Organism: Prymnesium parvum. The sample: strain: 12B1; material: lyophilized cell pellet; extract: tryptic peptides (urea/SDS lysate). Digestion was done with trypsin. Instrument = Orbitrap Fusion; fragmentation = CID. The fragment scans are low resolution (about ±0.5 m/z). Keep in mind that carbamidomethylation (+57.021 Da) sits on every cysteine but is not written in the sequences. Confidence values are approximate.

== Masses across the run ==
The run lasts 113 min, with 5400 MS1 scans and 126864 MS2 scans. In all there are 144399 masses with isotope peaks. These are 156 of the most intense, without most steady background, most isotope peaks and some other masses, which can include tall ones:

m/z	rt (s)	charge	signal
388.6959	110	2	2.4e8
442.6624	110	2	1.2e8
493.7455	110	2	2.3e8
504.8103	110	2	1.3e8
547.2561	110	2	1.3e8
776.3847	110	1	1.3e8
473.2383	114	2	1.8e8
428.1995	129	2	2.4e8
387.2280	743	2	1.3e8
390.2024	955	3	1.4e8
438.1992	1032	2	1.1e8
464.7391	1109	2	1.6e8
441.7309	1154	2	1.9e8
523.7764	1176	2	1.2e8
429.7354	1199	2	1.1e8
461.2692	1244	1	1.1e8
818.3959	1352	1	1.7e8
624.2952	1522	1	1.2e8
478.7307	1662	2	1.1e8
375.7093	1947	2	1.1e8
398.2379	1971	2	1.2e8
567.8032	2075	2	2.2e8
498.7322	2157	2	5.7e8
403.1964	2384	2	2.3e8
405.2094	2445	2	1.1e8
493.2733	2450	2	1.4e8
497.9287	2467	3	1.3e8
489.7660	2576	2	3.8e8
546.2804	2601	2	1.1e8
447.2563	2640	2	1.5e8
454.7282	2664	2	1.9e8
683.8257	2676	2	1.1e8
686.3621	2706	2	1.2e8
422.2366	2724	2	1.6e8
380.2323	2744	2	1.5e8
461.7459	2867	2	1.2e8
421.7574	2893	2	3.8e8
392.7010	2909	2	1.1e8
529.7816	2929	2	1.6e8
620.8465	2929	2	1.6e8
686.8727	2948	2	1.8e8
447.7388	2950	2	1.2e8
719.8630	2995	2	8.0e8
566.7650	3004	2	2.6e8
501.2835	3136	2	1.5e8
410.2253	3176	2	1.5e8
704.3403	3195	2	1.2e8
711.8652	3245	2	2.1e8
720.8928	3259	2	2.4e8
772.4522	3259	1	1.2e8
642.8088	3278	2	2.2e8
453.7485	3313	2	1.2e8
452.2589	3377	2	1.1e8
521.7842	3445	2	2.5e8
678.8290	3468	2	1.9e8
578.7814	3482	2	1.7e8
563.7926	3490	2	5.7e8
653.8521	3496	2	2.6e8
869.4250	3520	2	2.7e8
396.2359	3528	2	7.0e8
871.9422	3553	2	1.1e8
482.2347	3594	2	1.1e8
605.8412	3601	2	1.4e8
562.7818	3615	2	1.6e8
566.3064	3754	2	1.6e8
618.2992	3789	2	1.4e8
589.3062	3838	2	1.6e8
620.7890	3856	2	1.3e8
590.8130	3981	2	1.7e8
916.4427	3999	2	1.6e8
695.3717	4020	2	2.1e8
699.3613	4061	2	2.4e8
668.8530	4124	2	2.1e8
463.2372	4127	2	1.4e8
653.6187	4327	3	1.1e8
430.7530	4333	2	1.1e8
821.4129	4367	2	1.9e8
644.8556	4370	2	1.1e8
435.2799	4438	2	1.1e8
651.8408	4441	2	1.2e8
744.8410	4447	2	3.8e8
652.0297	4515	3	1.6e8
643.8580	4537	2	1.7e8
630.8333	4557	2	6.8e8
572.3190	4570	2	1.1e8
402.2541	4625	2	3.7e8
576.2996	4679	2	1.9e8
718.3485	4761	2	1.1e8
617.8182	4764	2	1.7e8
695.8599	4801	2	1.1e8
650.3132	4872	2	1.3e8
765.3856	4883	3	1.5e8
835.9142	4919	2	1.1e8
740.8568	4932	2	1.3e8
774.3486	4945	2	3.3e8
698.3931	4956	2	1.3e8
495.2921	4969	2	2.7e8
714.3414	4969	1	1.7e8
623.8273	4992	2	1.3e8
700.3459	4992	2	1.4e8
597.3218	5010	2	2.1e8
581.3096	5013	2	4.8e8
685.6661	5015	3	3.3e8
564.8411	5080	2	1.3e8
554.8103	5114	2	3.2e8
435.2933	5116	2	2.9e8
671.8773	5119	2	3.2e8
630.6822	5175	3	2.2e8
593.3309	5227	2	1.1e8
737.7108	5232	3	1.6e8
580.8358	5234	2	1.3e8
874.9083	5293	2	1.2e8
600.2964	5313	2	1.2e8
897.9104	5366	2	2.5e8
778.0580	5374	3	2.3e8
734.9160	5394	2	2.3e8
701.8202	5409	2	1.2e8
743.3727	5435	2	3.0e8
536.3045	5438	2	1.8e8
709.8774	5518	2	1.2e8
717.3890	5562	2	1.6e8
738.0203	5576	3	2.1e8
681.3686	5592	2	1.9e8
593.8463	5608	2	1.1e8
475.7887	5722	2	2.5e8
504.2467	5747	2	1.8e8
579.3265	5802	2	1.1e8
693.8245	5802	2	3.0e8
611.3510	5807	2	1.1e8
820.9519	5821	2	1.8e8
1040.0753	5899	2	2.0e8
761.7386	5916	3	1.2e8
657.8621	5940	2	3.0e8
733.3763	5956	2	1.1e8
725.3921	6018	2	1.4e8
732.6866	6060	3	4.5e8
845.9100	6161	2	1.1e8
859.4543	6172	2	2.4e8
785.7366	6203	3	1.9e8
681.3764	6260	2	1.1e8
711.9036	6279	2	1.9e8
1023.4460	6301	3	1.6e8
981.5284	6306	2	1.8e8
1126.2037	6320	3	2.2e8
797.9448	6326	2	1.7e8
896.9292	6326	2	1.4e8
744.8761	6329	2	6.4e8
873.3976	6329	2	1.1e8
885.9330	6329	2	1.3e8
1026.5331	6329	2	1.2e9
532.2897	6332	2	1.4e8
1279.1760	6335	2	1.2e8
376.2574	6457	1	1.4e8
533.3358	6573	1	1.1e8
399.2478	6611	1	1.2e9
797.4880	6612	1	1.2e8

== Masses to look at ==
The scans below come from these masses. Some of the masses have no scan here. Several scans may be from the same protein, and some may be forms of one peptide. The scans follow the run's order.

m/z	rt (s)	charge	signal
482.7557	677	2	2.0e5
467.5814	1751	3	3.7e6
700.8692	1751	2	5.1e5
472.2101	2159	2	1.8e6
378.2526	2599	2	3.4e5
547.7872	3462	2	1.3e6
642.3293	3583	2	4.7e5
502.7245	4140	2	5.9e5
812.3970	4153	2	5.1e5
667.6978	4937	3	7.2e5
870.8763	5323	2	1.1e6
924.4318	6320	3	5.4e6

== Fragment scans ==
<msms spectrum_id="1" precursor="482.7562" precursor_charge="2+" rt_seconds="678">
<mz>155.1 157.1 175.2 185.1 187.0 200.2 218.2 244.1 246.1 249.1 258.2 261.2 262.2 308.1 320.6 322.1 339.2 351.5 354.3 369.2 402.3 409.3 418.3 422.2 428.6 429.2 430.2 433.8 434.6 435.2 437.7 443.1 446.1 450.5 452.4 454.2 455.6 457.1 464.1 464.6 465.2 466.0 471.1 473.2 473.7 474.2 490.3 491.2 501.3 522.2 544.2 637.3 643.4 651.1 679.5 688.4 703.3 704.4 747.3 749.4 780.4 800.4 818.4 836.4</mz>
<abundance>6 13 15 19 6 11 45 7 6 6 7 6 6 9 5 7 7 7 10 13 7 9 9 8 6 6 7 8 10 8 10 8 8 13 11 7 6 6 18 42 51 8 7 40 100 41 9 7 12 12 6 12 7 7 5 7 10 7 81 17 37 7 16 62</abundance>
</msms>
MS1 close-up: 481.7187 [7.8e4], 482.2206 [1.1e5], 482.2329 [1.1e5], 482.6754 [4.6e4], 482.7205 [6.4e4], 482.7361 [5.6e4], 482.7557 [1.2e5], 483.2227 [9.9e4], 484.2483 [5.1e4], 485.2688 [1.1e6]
Fragment ions: nothing assigned
Plausible peptides: no reliable match

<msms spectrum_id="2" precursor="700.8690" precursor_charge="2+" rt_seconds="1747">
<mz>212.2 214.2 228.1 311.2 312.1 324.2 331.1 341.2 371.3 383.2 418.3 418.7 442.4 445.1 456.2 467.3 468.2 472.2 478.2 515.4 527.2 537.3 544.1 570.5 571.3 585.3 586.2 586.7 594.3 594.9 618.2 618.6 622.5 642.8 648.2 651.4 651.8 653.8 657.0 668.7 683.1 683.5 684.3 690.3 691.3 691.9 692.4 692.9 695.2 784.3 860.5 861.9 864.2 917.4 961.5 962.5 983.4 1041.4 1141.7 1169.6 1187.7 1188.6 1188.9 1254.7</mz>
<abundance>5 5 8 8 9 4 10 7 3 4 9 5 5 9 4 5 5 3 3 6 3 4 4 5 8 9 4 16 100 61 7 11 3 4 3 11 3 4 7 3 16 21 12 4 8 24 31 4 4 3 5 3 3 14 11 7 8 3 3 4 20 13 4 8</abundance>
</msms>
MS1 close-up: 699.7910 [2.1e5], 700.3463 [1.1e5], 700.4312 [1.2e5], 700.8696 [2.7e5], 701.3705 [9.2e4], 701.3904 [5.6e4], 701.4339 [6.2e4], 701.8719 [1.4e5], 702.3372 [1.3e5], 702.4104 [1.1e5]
Fragment ions:
| m/z | ion |
|---|---|
| 594.3 | y11++ |
| 692.4 | prec-H2O++ |
| 1187.7 | y11 |
| 1188.6 | y11 isotope |
| 618.6 | y6 |
| 651.4 | y12++ |
| 961.5 | y9 |
| 331.1 | y3 |
| 418.3 | y4 |
| 585.3 | y11-H2O++ |
| 1254.7 | b12 |
| 311.2 | b3 |
| 983.4 | b9 |
| 962.5 | y9 isotope |
| 214.2 | b2 |
| 860.5 | y8 |
| 1169.6 | y11-H2O |
| 1141.7 | b11 |
Plausible peptides:
  VNPETNKAESALK - firm, 99%
From: Uncharacterized protein (AB1Y20_013836, A0AB34IE32)

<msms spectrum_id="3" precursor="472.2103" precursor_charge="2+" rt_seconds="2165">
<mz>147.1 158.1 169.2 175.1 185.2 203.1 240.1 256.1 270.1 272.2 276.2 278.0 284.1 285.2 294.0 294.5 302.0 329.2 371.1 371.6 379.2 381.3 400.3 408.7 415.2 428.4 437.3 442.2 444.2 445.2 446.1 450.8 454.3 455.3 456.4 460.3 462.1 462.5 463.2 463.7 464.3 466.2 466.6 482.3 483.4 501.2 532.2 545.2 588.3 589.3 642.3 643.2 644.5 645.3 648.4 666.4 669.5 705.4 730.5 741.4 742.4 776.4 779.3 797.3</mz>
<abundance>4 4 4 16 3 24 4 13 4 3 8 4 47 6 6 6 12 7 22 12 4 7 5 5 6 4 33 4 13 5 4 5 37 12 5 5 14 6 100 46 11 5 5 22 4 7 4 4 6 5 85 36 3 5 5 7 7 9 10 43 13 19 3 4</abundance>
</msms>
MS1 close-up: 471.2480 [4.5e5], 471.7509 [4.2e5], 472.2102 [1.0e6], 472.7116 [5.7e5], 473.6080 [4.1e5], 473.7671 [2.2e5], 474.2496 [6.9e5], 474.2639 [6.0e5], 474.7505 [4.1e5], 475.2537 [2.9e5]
Fragment ions:
| m/z | ion |
|---|---|
| 463.2 | prec-H2O++ |
| 642.3 | y5 |
| 284.1 | b3-H2O |
| 741.4 | y6 |
| 643.2 | y5 isotope |
| 203.1 | b2 |
| 482.3 | y4 |
| 371.1 | y6++ |
| 175.1 | a2 |
| 462.1 | b4 |
| 444.2 | b4-H2O |
| 742.4 | y6 isotope |
| 302.0 | b3 |
| 276.2 | y2-H2O |
| 381.3 | y3 |
| 445.2 | b4-H2O isotope |
| 483.4 | y4 isotope |
| 545.2 | b5-H2O |
| 797.3 | b7 |
| 147.1 | y1 |
| 779.3 | b7-H2O |
| 185.2 | b2-H2O |
Plausible peptides:
  DSVCTSFK - firm, 99%
From: Nucleotide-diphospho-sugar transferase domain-containing protein (AB1Y20_012815, A0AB34IKW9)

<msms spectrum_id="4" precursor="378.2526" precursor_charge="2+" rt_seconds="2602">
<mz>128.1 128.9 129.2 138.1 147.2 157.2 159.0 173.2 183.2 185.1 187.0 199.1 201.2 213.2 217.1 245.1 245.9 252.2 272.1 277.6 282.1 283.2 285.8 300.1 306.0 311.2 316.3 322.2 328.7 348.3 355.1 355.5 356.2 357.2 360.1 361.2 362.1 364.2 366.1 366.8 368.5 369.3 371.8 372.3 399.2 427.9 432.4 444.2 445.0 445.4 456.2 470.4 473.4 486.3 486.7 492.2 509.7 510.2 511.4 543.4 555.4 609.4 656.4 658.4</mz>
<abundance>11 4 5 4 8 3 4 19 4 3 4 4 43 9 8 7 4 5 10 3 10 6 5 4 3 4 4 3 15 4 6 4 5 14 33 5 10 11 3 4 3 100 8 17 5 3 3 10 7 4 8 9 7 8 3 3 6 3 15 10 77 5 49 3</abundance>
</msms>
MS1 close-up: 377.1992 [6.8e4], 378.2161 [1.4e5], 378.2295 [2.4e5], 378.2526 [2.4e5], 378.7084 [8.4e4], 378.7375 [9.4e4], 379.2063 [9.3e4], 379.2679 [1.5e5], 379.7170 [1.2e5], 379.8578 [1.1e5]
Fragment ions:
| m/z | ion |
|---|---|
| 369.3 | prec-H2O++ |
| 555.4 | y5 |
| 656.4 | y6 |
| 201.2 | b2 |
| 173.2 | a2 |
| 328.7 | y6++ |
| 357.2 | y3 |
| 282.1 | b3-H2O |
| 272.1 | a3 |
| 456.2 | y4 |
| 147.2 | y1 |
| 399.2 | b4 |
| 609.4 | b6 |
| 183.2 | b2-H2O |
| 300.1 | b3 |
Plausible peptides:
  VTVVPIK - firm, 98%
From: Intraflagellar transport protein 172 homolog (AB1Y20_003923, A0AB34J579)

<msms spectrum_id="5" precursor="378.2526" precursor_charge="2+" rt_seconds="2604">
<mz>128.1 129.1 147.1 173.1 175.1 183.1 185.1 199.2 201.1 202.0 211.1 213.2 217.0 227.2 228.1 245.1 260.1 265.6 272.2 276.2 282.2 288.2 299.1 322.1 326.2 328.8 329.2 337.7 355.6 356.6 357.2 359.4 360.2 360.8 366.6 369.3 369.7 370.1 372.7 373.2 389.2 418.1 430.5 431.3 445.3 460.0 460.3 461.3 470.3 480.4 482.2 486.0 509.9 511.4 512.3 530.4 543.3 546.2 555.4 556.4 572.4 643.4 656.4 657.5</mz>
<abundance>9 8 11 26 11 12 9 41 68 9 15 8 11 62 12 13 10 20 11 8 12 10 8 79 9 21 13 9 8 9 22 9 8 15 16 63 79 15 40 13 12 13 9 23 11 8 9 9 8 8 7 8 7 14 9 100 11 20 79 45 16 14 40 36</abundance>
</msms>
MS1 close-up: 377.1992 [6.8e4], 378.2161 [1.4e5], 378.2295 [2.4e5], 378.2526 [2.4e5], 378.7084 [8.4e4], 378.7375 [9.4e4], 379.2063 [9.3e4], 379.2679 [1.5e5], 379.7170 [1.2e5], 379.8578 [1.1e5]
The same precursor as scan 4 and at about the same time. Shared peaks include scan 4's b2, y1, y3, y5 and y6.
Fragment ions:
| m/z | ion |
|---|---|
| 555.4 | y5 |
| 201.1 | b2 |
| 369.3 | prec-H2O++ |
| 656.4 | y6 |
| 173.1 | a2 |
| 357.2 | y3 |
| 183.1 | b2-H2O |
| 282.2 | b3-H2O |
| 147.1 | y1 |
| 272.2 | a3 |
| 260.1 | y2 |
Plausible peptides:
  VTVVPIK - good, 95%
From: Intraflagellar transport protein 172 homolog (AB1Y20_003923, A0AB34J579)

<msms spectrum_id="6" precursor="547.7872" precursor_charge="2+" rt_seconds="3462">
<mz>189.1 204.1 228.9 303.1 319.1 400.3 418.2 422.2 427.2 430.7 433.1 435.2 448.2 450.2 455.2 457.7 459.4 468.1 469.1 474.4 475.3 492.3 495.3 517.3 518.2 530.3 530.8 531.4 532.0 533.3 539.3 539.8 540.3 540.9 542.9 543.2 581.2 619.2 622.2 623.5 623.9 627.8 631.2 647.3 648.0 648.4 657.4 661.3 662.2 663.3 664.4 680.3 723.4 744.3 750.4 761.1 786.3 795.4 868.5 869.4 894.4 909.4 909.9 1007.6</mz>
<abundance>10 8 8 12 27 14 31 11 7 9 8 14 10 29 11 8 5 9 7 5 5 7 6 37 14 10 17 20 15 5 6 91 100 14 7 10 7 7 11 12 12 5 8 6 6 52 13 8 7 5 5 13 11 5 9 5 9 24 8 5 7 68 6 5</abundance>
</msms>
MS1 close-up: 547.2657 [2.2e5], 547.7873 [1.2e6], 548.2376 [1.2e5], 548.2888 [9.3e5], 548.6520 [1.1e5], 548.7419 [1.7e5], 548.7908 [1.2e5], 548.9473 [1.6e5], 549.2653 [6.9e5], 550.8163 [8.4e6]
Fragment ions: nothing assigned
Plausible peptides: unknown

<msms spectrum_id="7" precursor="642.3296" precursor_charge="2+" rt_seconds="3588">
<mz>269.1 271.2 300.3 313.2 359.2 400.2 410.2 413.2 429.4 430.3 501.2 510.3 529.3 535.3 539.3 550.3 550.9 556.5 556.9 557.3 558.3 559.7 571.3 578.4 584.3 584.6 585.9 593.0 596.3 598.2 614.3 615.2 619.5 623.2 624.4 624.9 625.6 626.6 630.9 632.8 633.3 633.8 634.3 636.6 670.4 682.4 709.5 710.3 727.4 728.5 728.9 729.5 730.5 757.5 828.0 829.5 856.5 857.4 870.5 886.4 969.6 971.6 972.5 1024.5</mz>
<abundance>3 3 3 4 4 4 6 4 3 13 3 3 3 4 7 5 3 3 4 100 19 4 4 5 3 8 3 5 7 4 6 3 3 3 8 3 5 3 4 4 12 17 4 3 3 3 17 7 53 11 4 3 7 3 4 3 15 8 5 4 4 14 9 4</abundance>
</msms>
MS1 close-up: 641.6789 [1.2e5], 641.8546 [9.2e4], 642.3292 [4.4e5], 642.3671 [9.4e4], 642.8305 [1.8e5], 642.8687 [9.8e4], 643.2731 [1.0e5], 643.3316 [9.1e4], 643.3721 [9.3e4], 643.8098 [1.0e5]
Fragment ions:
| m/z | ion |
|---|---|
| 557.3 | y5 or b6 |
| 727.4 | y7 |
| 709.5 | y7-H2O or b8-H2O |
| 856.5 | y8 |
| 633.3 | prec-H2O++ |
| 728.5 | y7 isotope |
| 857.4 | y8 isotope |
| 596.3 | b7-H2O |
| 410.2 | b5-H2O |
| 614.3 | b7 |
| 969.6 | y9 |
| 359.2 | y3 |
| 400.2 | a5 |
| 670.4 | y6 |
| 615.2 | b7 isotope |
| 529.3 | a6 |
Plausible peptides:
  EGGAIEGIPTSPR - firm, 99%
From: SHSP domain-containing protein (AB1Y20_003559, A0AB34J6Z4)

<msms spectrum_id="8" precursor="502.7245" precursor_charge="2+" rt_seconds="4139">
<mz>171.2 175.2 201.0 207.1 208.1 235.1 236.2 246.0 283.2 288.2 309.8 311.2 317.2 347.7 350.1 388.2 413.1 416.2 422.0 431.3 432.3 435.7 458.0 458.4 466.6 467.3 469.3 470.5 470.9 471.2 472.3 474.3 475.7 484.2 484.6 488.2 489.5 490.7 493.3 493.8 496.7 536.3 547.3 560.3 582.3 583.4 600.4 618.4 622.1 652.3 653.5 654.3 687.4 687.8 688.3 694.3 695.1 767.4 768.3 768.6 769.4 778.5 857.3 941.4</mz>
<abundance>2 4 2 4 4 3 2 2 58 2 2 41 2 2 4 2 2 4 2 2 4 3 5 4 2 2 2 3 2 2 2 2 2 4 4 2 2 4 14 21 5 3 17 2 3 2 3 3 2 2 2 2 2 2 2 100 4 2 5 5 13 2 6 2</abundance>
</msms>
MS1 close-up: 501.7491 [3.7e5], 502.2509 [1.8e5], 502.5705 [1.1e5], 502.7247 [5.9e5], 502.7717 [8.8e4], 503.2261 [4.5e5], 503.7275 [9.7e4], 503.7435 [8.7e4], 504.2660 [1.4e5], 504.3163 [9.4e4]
Fragment ions:
| m/z | ion |
|---|---|
| 694.3 | y6 |
| 283.2 | a2 |
| 311.2 | b2 |
| 493.8 | prec-H2O++ |
| 547.3 | y5 |
| 857.3 | y7 |
| 432.3 | y4 |
| 175.2 | y1 |
| 458.4 | b3 |
| 317.2 | y3 |
| 688.3 | b5 |
| 246.0 | y2 |
| 347.7 | y6++ |
Plausible peptides:
  FYFDDAAR - firm, 99%
From: Intraflagellar transport protein 172 homolog (AB1Y20_003923, A0AB34J579)

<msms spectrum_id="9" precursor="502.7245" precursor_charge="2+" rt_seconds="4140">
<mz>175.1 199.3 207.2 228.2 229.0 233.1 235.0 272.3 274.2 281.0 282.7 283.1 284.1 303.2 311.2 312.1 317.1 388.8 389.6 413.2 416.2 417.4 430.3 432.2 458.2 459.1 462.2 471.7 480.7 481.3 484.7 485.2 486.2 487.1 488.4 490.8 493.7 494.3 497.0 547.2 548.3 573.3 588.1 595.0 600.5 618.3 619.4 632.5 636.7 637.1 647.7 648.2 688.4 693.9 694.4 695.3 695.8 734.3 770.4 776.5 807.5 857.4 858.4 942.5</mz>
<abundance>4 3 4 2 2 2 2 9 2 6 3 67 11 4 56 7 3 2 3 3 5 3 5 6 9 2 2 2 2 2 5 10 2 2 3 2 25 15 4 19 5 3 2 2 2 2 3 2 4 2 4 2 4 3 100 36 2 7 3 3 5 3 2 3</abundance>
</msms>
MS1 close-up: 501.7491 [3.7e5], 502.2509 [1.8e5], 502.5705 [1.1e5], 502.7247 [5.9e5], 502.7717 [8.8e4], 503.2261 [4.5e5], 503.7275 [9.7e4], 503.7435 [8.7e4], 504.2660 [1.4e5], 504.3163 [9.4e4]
The same precursor as scan 8 and at about the same time. Shared peaks include scan 8's b3, b5, y1, y3, y4, y5, y6 and y7.
Fragment ions:
| m/z | ion |
|---|---|
| 694.4 | y6 |
| 283.1 | a2 |
| 311.2 | b2 |
| 695.3 | y6 isotope |
| 493.7 | prec-H2O++ |
| 547.2 | y5 |
| 458.2 | b3 |
| 432.2 | y4 |
| 430.3 | a3 |
| 548.3 | y5 isotope |
| 175.1 | y1 |
| 688.4 | b5 |
| 573.3 | b4 |
| 857.4 | y7 |
| 317.1 | y3 |
| 459.1 | b3 isotope |
| 228.2 | y2-H2O |
| 274.2 | y5++ |
Plausible peptides:
  FYFDDAAR - firm, 99%
From: Intraflagellar transport protein 172 homolog (AB1Y20_003923, A0AB34J579)

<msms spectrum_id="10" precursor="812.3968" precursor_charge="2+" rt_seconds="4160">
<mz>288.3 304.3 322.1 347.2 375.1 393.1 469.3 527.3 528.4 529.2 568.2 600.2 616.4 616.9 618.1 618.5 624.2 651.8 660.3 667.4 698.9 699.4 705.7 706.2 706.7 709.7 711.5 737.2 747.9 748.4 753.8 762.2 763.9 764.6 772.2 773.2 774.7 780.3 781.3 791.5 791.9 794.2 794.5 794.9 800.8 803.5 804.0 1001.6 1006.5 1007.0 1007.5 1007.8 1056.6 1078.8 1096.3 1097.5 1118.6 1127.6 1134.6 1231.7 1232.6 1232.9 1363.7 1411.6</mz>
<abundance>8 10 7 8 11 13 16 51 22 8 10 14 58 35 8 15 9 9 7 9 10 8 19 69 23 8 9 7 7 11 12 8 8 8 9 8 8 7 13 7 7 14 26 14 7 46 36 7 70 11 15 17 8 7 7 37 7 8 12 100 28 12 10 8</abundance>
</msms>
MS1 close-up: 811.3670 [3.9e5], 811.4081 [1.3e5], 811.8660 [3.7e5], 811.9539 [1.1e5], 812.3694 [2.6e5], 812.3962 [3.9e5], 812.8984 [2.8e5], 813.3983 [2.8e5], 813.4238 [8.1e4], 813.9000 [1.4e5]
Fragment ions:
| m/z | ion |
|---|---|
| 1231.7 | y10 |
| 1006.5 | y8 |
| 616.4 | y10++ |
| 803.5 | prec-H2O++ |
| 1232.6 | y10 isotope |
| 469.3 | y3 |
| 618.5 | b6 |
| 600.2 | b6-H2O |
| 781.3 | y6 |
| 393.1 | b4 |
| 1134.6 | y9 |
| 375.1 | b4-H2O |
| 568.2 | y4 |
| 304.3 | b3-H2O |
| 651.8 | y11++ |
| 667.4 | y5 |
| 1127.6 | a11 |
| 1056.6 | b10 |
| 322.1 | b3 |
Plausible peptides:
  YGTAPQPQNVVMYR - firm, 99%
From: Intraflagellar transport protein 172 homolog (AB1Y20_003923, A0AB34J579)

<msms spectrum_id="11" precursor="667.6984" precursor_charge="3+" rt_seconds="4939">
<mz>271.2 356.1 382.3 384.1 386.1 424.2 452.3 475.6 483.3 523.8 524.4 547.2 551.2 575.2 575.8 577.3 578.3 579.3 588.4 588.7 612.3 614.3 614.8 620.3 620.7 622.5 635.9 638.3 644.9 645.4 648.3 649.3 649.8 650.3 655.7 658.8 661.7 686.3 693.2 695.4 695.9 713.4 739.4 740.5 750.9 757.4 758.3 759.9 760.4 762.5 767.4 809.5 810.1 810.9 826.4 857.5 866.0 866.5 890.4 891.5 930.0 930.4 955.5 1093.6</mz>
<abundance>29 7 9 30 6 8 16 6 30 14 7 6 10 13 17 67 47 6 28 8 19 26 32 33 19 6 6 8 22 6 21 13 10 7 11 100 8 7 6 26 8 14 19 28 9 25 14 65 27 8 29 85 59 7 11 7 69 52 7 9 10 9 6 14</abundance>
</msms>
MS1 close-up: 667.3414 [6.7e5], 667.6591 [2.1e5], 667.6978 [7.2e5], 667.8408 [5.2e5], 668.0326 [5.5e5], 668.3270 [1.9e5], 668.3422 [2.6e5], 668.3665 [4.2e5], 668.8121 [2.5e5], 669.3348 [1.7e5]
Fragment ions:
| m/z | ion |
|---|---|
| 809.5 | y14++ |
| 866.0 | y15++ |
| 577.3 | b11++ |
| 759.9 | y13++ |
| 620.3 | y16+++ |
| 483.3 | b5 |
| 384.1 | b4 |
| 271.2 | b3 |
| 588.4 | y10++ |
| 695.4 | y12++ or b7-H2O |
| 644.9 | y11++ |
| 648.3 | y5 |
| 612.3 | b6 |
| 523.8 | y9++ |
| 713.4 | b7 |
| 826.4 | b8 |
| 930.0 | y16++ |
| 750.9 | y13-H2O++ |
| 661.7 | prec-H2O+++ |
| 635.9 | y11-H2O++ |
| 955.5 | b9 |
Plausible peptides:
  AAQIVETLEPTEAKPYLK - firm, 99%
From: Intraflagellar transport protein 172 homolog (AB1Y20_003923, A0AB34J579)

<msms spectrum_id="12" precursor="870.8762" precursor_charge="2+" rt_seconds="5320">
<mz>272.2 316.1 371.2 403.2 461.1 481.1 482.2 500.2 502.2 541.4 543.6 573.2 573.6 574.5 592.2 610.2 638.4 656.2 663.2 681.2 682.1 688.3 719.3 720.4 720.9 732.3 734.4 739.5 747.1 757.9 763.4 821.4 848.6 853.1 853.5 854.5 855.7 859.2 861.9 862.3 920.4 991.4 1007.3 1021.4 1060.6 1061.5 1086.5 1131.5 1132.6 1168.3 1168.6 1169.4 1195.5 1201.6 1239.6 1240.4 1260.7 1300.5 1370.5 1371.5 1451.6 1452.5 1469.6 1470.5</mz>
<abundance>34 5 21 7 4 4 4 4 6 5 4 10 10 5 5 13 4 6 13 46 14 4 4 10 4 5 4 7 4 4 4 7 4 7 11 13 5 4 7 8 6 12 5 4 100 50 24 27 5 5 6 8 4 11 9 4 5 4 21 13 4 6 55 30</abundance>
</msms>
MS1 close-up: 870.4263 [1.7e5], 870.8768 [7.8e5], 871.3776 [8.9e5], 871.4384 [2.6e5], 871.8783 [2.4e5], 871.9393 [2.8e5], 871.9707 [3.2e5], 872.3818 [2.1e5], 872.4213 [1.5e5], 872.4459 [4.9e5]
Fragment ions:
| m/z | ion |
|---|---|
| 1060.6 | y9 |
| 1469.6 | b13 |
| 1061.5 | y9 isotope |
| 681.2 | b6 |
| 272.2 | y2 |
| 1470.5 | b13 isotope |
| 1131.5 | y10 |
| 371.2 | y3 |
| 1370.5 | b12 |
| 682.1 | b6 isotope |
| 1371.5 | b12 isotope |
| 663.2 | b6-H2O |
| 610.2 | b5 |
| 573.2 | y5 |
| 720.4 | y6 |
| 1239.6 | b11 |
| 861.9 | prec-H2O++ |
| 1452.5 | b13-NH3 |
| 502.2 | y4 |
| 592.2 | b5-H2O |
| 1132.6 | y10 isotope |
| 1260.7 | y11 |
| 482.2 | y8++ |
| 1451.6 | b13-H2O |
| 688.3 | y12++ |
| 848.6 | y7 |
| 1240.4 | b11 isotope |
| 1021.4 | b9 |
| 481.1 | b4 |
Plausible peptides:
  DYSDEAPDQFAMVPR - firm, 99%
From: Nucleotide-diphospho-sugar transferase domain-containing protein (AB1Y20_012815, A0AB34IKW9)

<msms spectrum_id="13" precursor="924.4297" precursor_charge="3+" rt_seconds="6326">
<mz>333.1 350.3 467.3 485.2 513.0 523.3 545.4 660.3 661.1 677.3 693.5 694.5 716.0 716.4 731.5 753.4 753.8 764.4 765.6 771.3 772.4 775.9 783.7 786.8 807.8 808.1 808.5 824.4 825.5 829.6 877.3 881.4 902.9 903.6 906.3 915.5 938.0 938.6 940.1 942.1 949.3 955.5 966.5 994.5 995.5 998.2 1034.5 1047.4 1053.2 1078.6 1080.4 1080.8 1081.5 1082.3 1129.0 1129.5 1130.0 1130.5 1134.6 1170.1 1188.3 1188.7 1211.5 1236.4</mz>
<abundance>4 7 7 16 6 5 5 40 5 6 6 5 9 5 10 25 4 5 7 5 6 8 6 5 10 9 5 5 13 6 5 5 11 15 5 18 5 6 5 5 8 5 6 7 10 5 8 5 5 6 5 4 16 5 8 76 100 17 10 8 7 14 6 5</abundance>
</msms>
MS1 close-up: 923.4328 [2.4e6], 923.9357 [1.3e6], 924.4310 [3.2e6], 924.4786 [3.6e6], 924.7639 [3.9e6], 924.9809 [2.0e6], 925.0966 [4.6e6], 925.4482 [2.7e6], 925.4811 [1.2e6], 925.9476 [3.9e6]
Fragment ions:
| m/z | ion |
|---|---|
| 1130.0 | y20++ |
| 753.4 | y20+++ |
| 485.2 | a4 |
| 902.9 | y15++ |
| 807.8 | y21+++ |
| 350.3 | b3 |
| 467.3 | y3 |
| 829.6 | y14++ |
| 966.5 | b9 |
| 877.3 | b8-H2O |
| 764.4 | b7-H2O |
| 808.5 | y6 |
Plausible peptides:
  EGYYPGDLAFDPLN(+0.98)LAPKDPEEYR via the M+1 peak - good, 85%
From: Uncharacterized protein (AB1Y20_013836, A0AB34IE32)

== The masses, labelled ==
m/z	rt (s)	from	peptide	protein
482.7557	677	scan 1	not assigned	-
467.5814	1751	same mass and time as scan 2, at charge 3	VNPETNKAESALK	Uncharacterized protein (A0AB34IE32)
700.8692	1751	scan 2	VNPETNKAESALK	Uncharacterized protein (A0AB34IE32)
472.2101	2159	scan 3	DSVCTSFK	Nucleotide-diphospho-sugar transferase domain-containing protein (A0AB34IKW9)
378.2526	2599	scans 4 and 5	VTVVPIK	Intraflagellar transport protein 172 homolog (A0AB34J579)
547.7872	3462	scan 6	not assigned	-
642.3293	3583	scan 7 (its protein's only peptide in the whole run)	EGGAIEGIPTSPR	SHSP domain-containing protein (A0AB34J6Z4) (rests on one peptide)
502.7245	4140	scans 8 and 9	FYFDDAAR	Intraflagellar transport protein 172 homolog (A0AB34J579)
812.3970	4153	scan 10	YGTAPQPQNVVMYR	Intraflagellar transport protein 172 homolog (A0AB34J579)
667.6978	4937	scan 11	AAQIVETLEPTEAKPYLK	Intraflagellar transport protein 172 homolog (A0AB34J579)
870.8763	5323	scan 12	DYSDEAPDQFAMVPR	Nucleotide-diphospho-sugar transferase domain-containing protein (A0AB34IKW9)
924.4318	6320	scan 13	EGYYPGDLAFDPLN(+0.98)LAPKDPEEYR via the M+1 peak	Uncharacterized protein (A0AB34IE32)

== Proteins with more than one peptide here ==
- Scans 2 and 13: 2 peptides of Uncharacterized protein (AB1Y20_013836, A0AB34IE32). These scans cover residues 142-178 of its 218 residues.
- Scans 3 and 12: 2 peptides of Nucleotide-diphospho-sugar transferase domain-containing protein (AB1Y20_012815, A0AB34IKW9). These scans cover residues 69-83 and 106-113 of its 355 residues.
- Scans 4, 5, 8, 9, 10 and 11: 4 peptides of Intraflagellar transport protein 172 homolog (AB1Y20_003923, A0AB34J579). These scans cover residues 180-187, 558-564, 903-920 and 1476-1489 of its 1713 residues.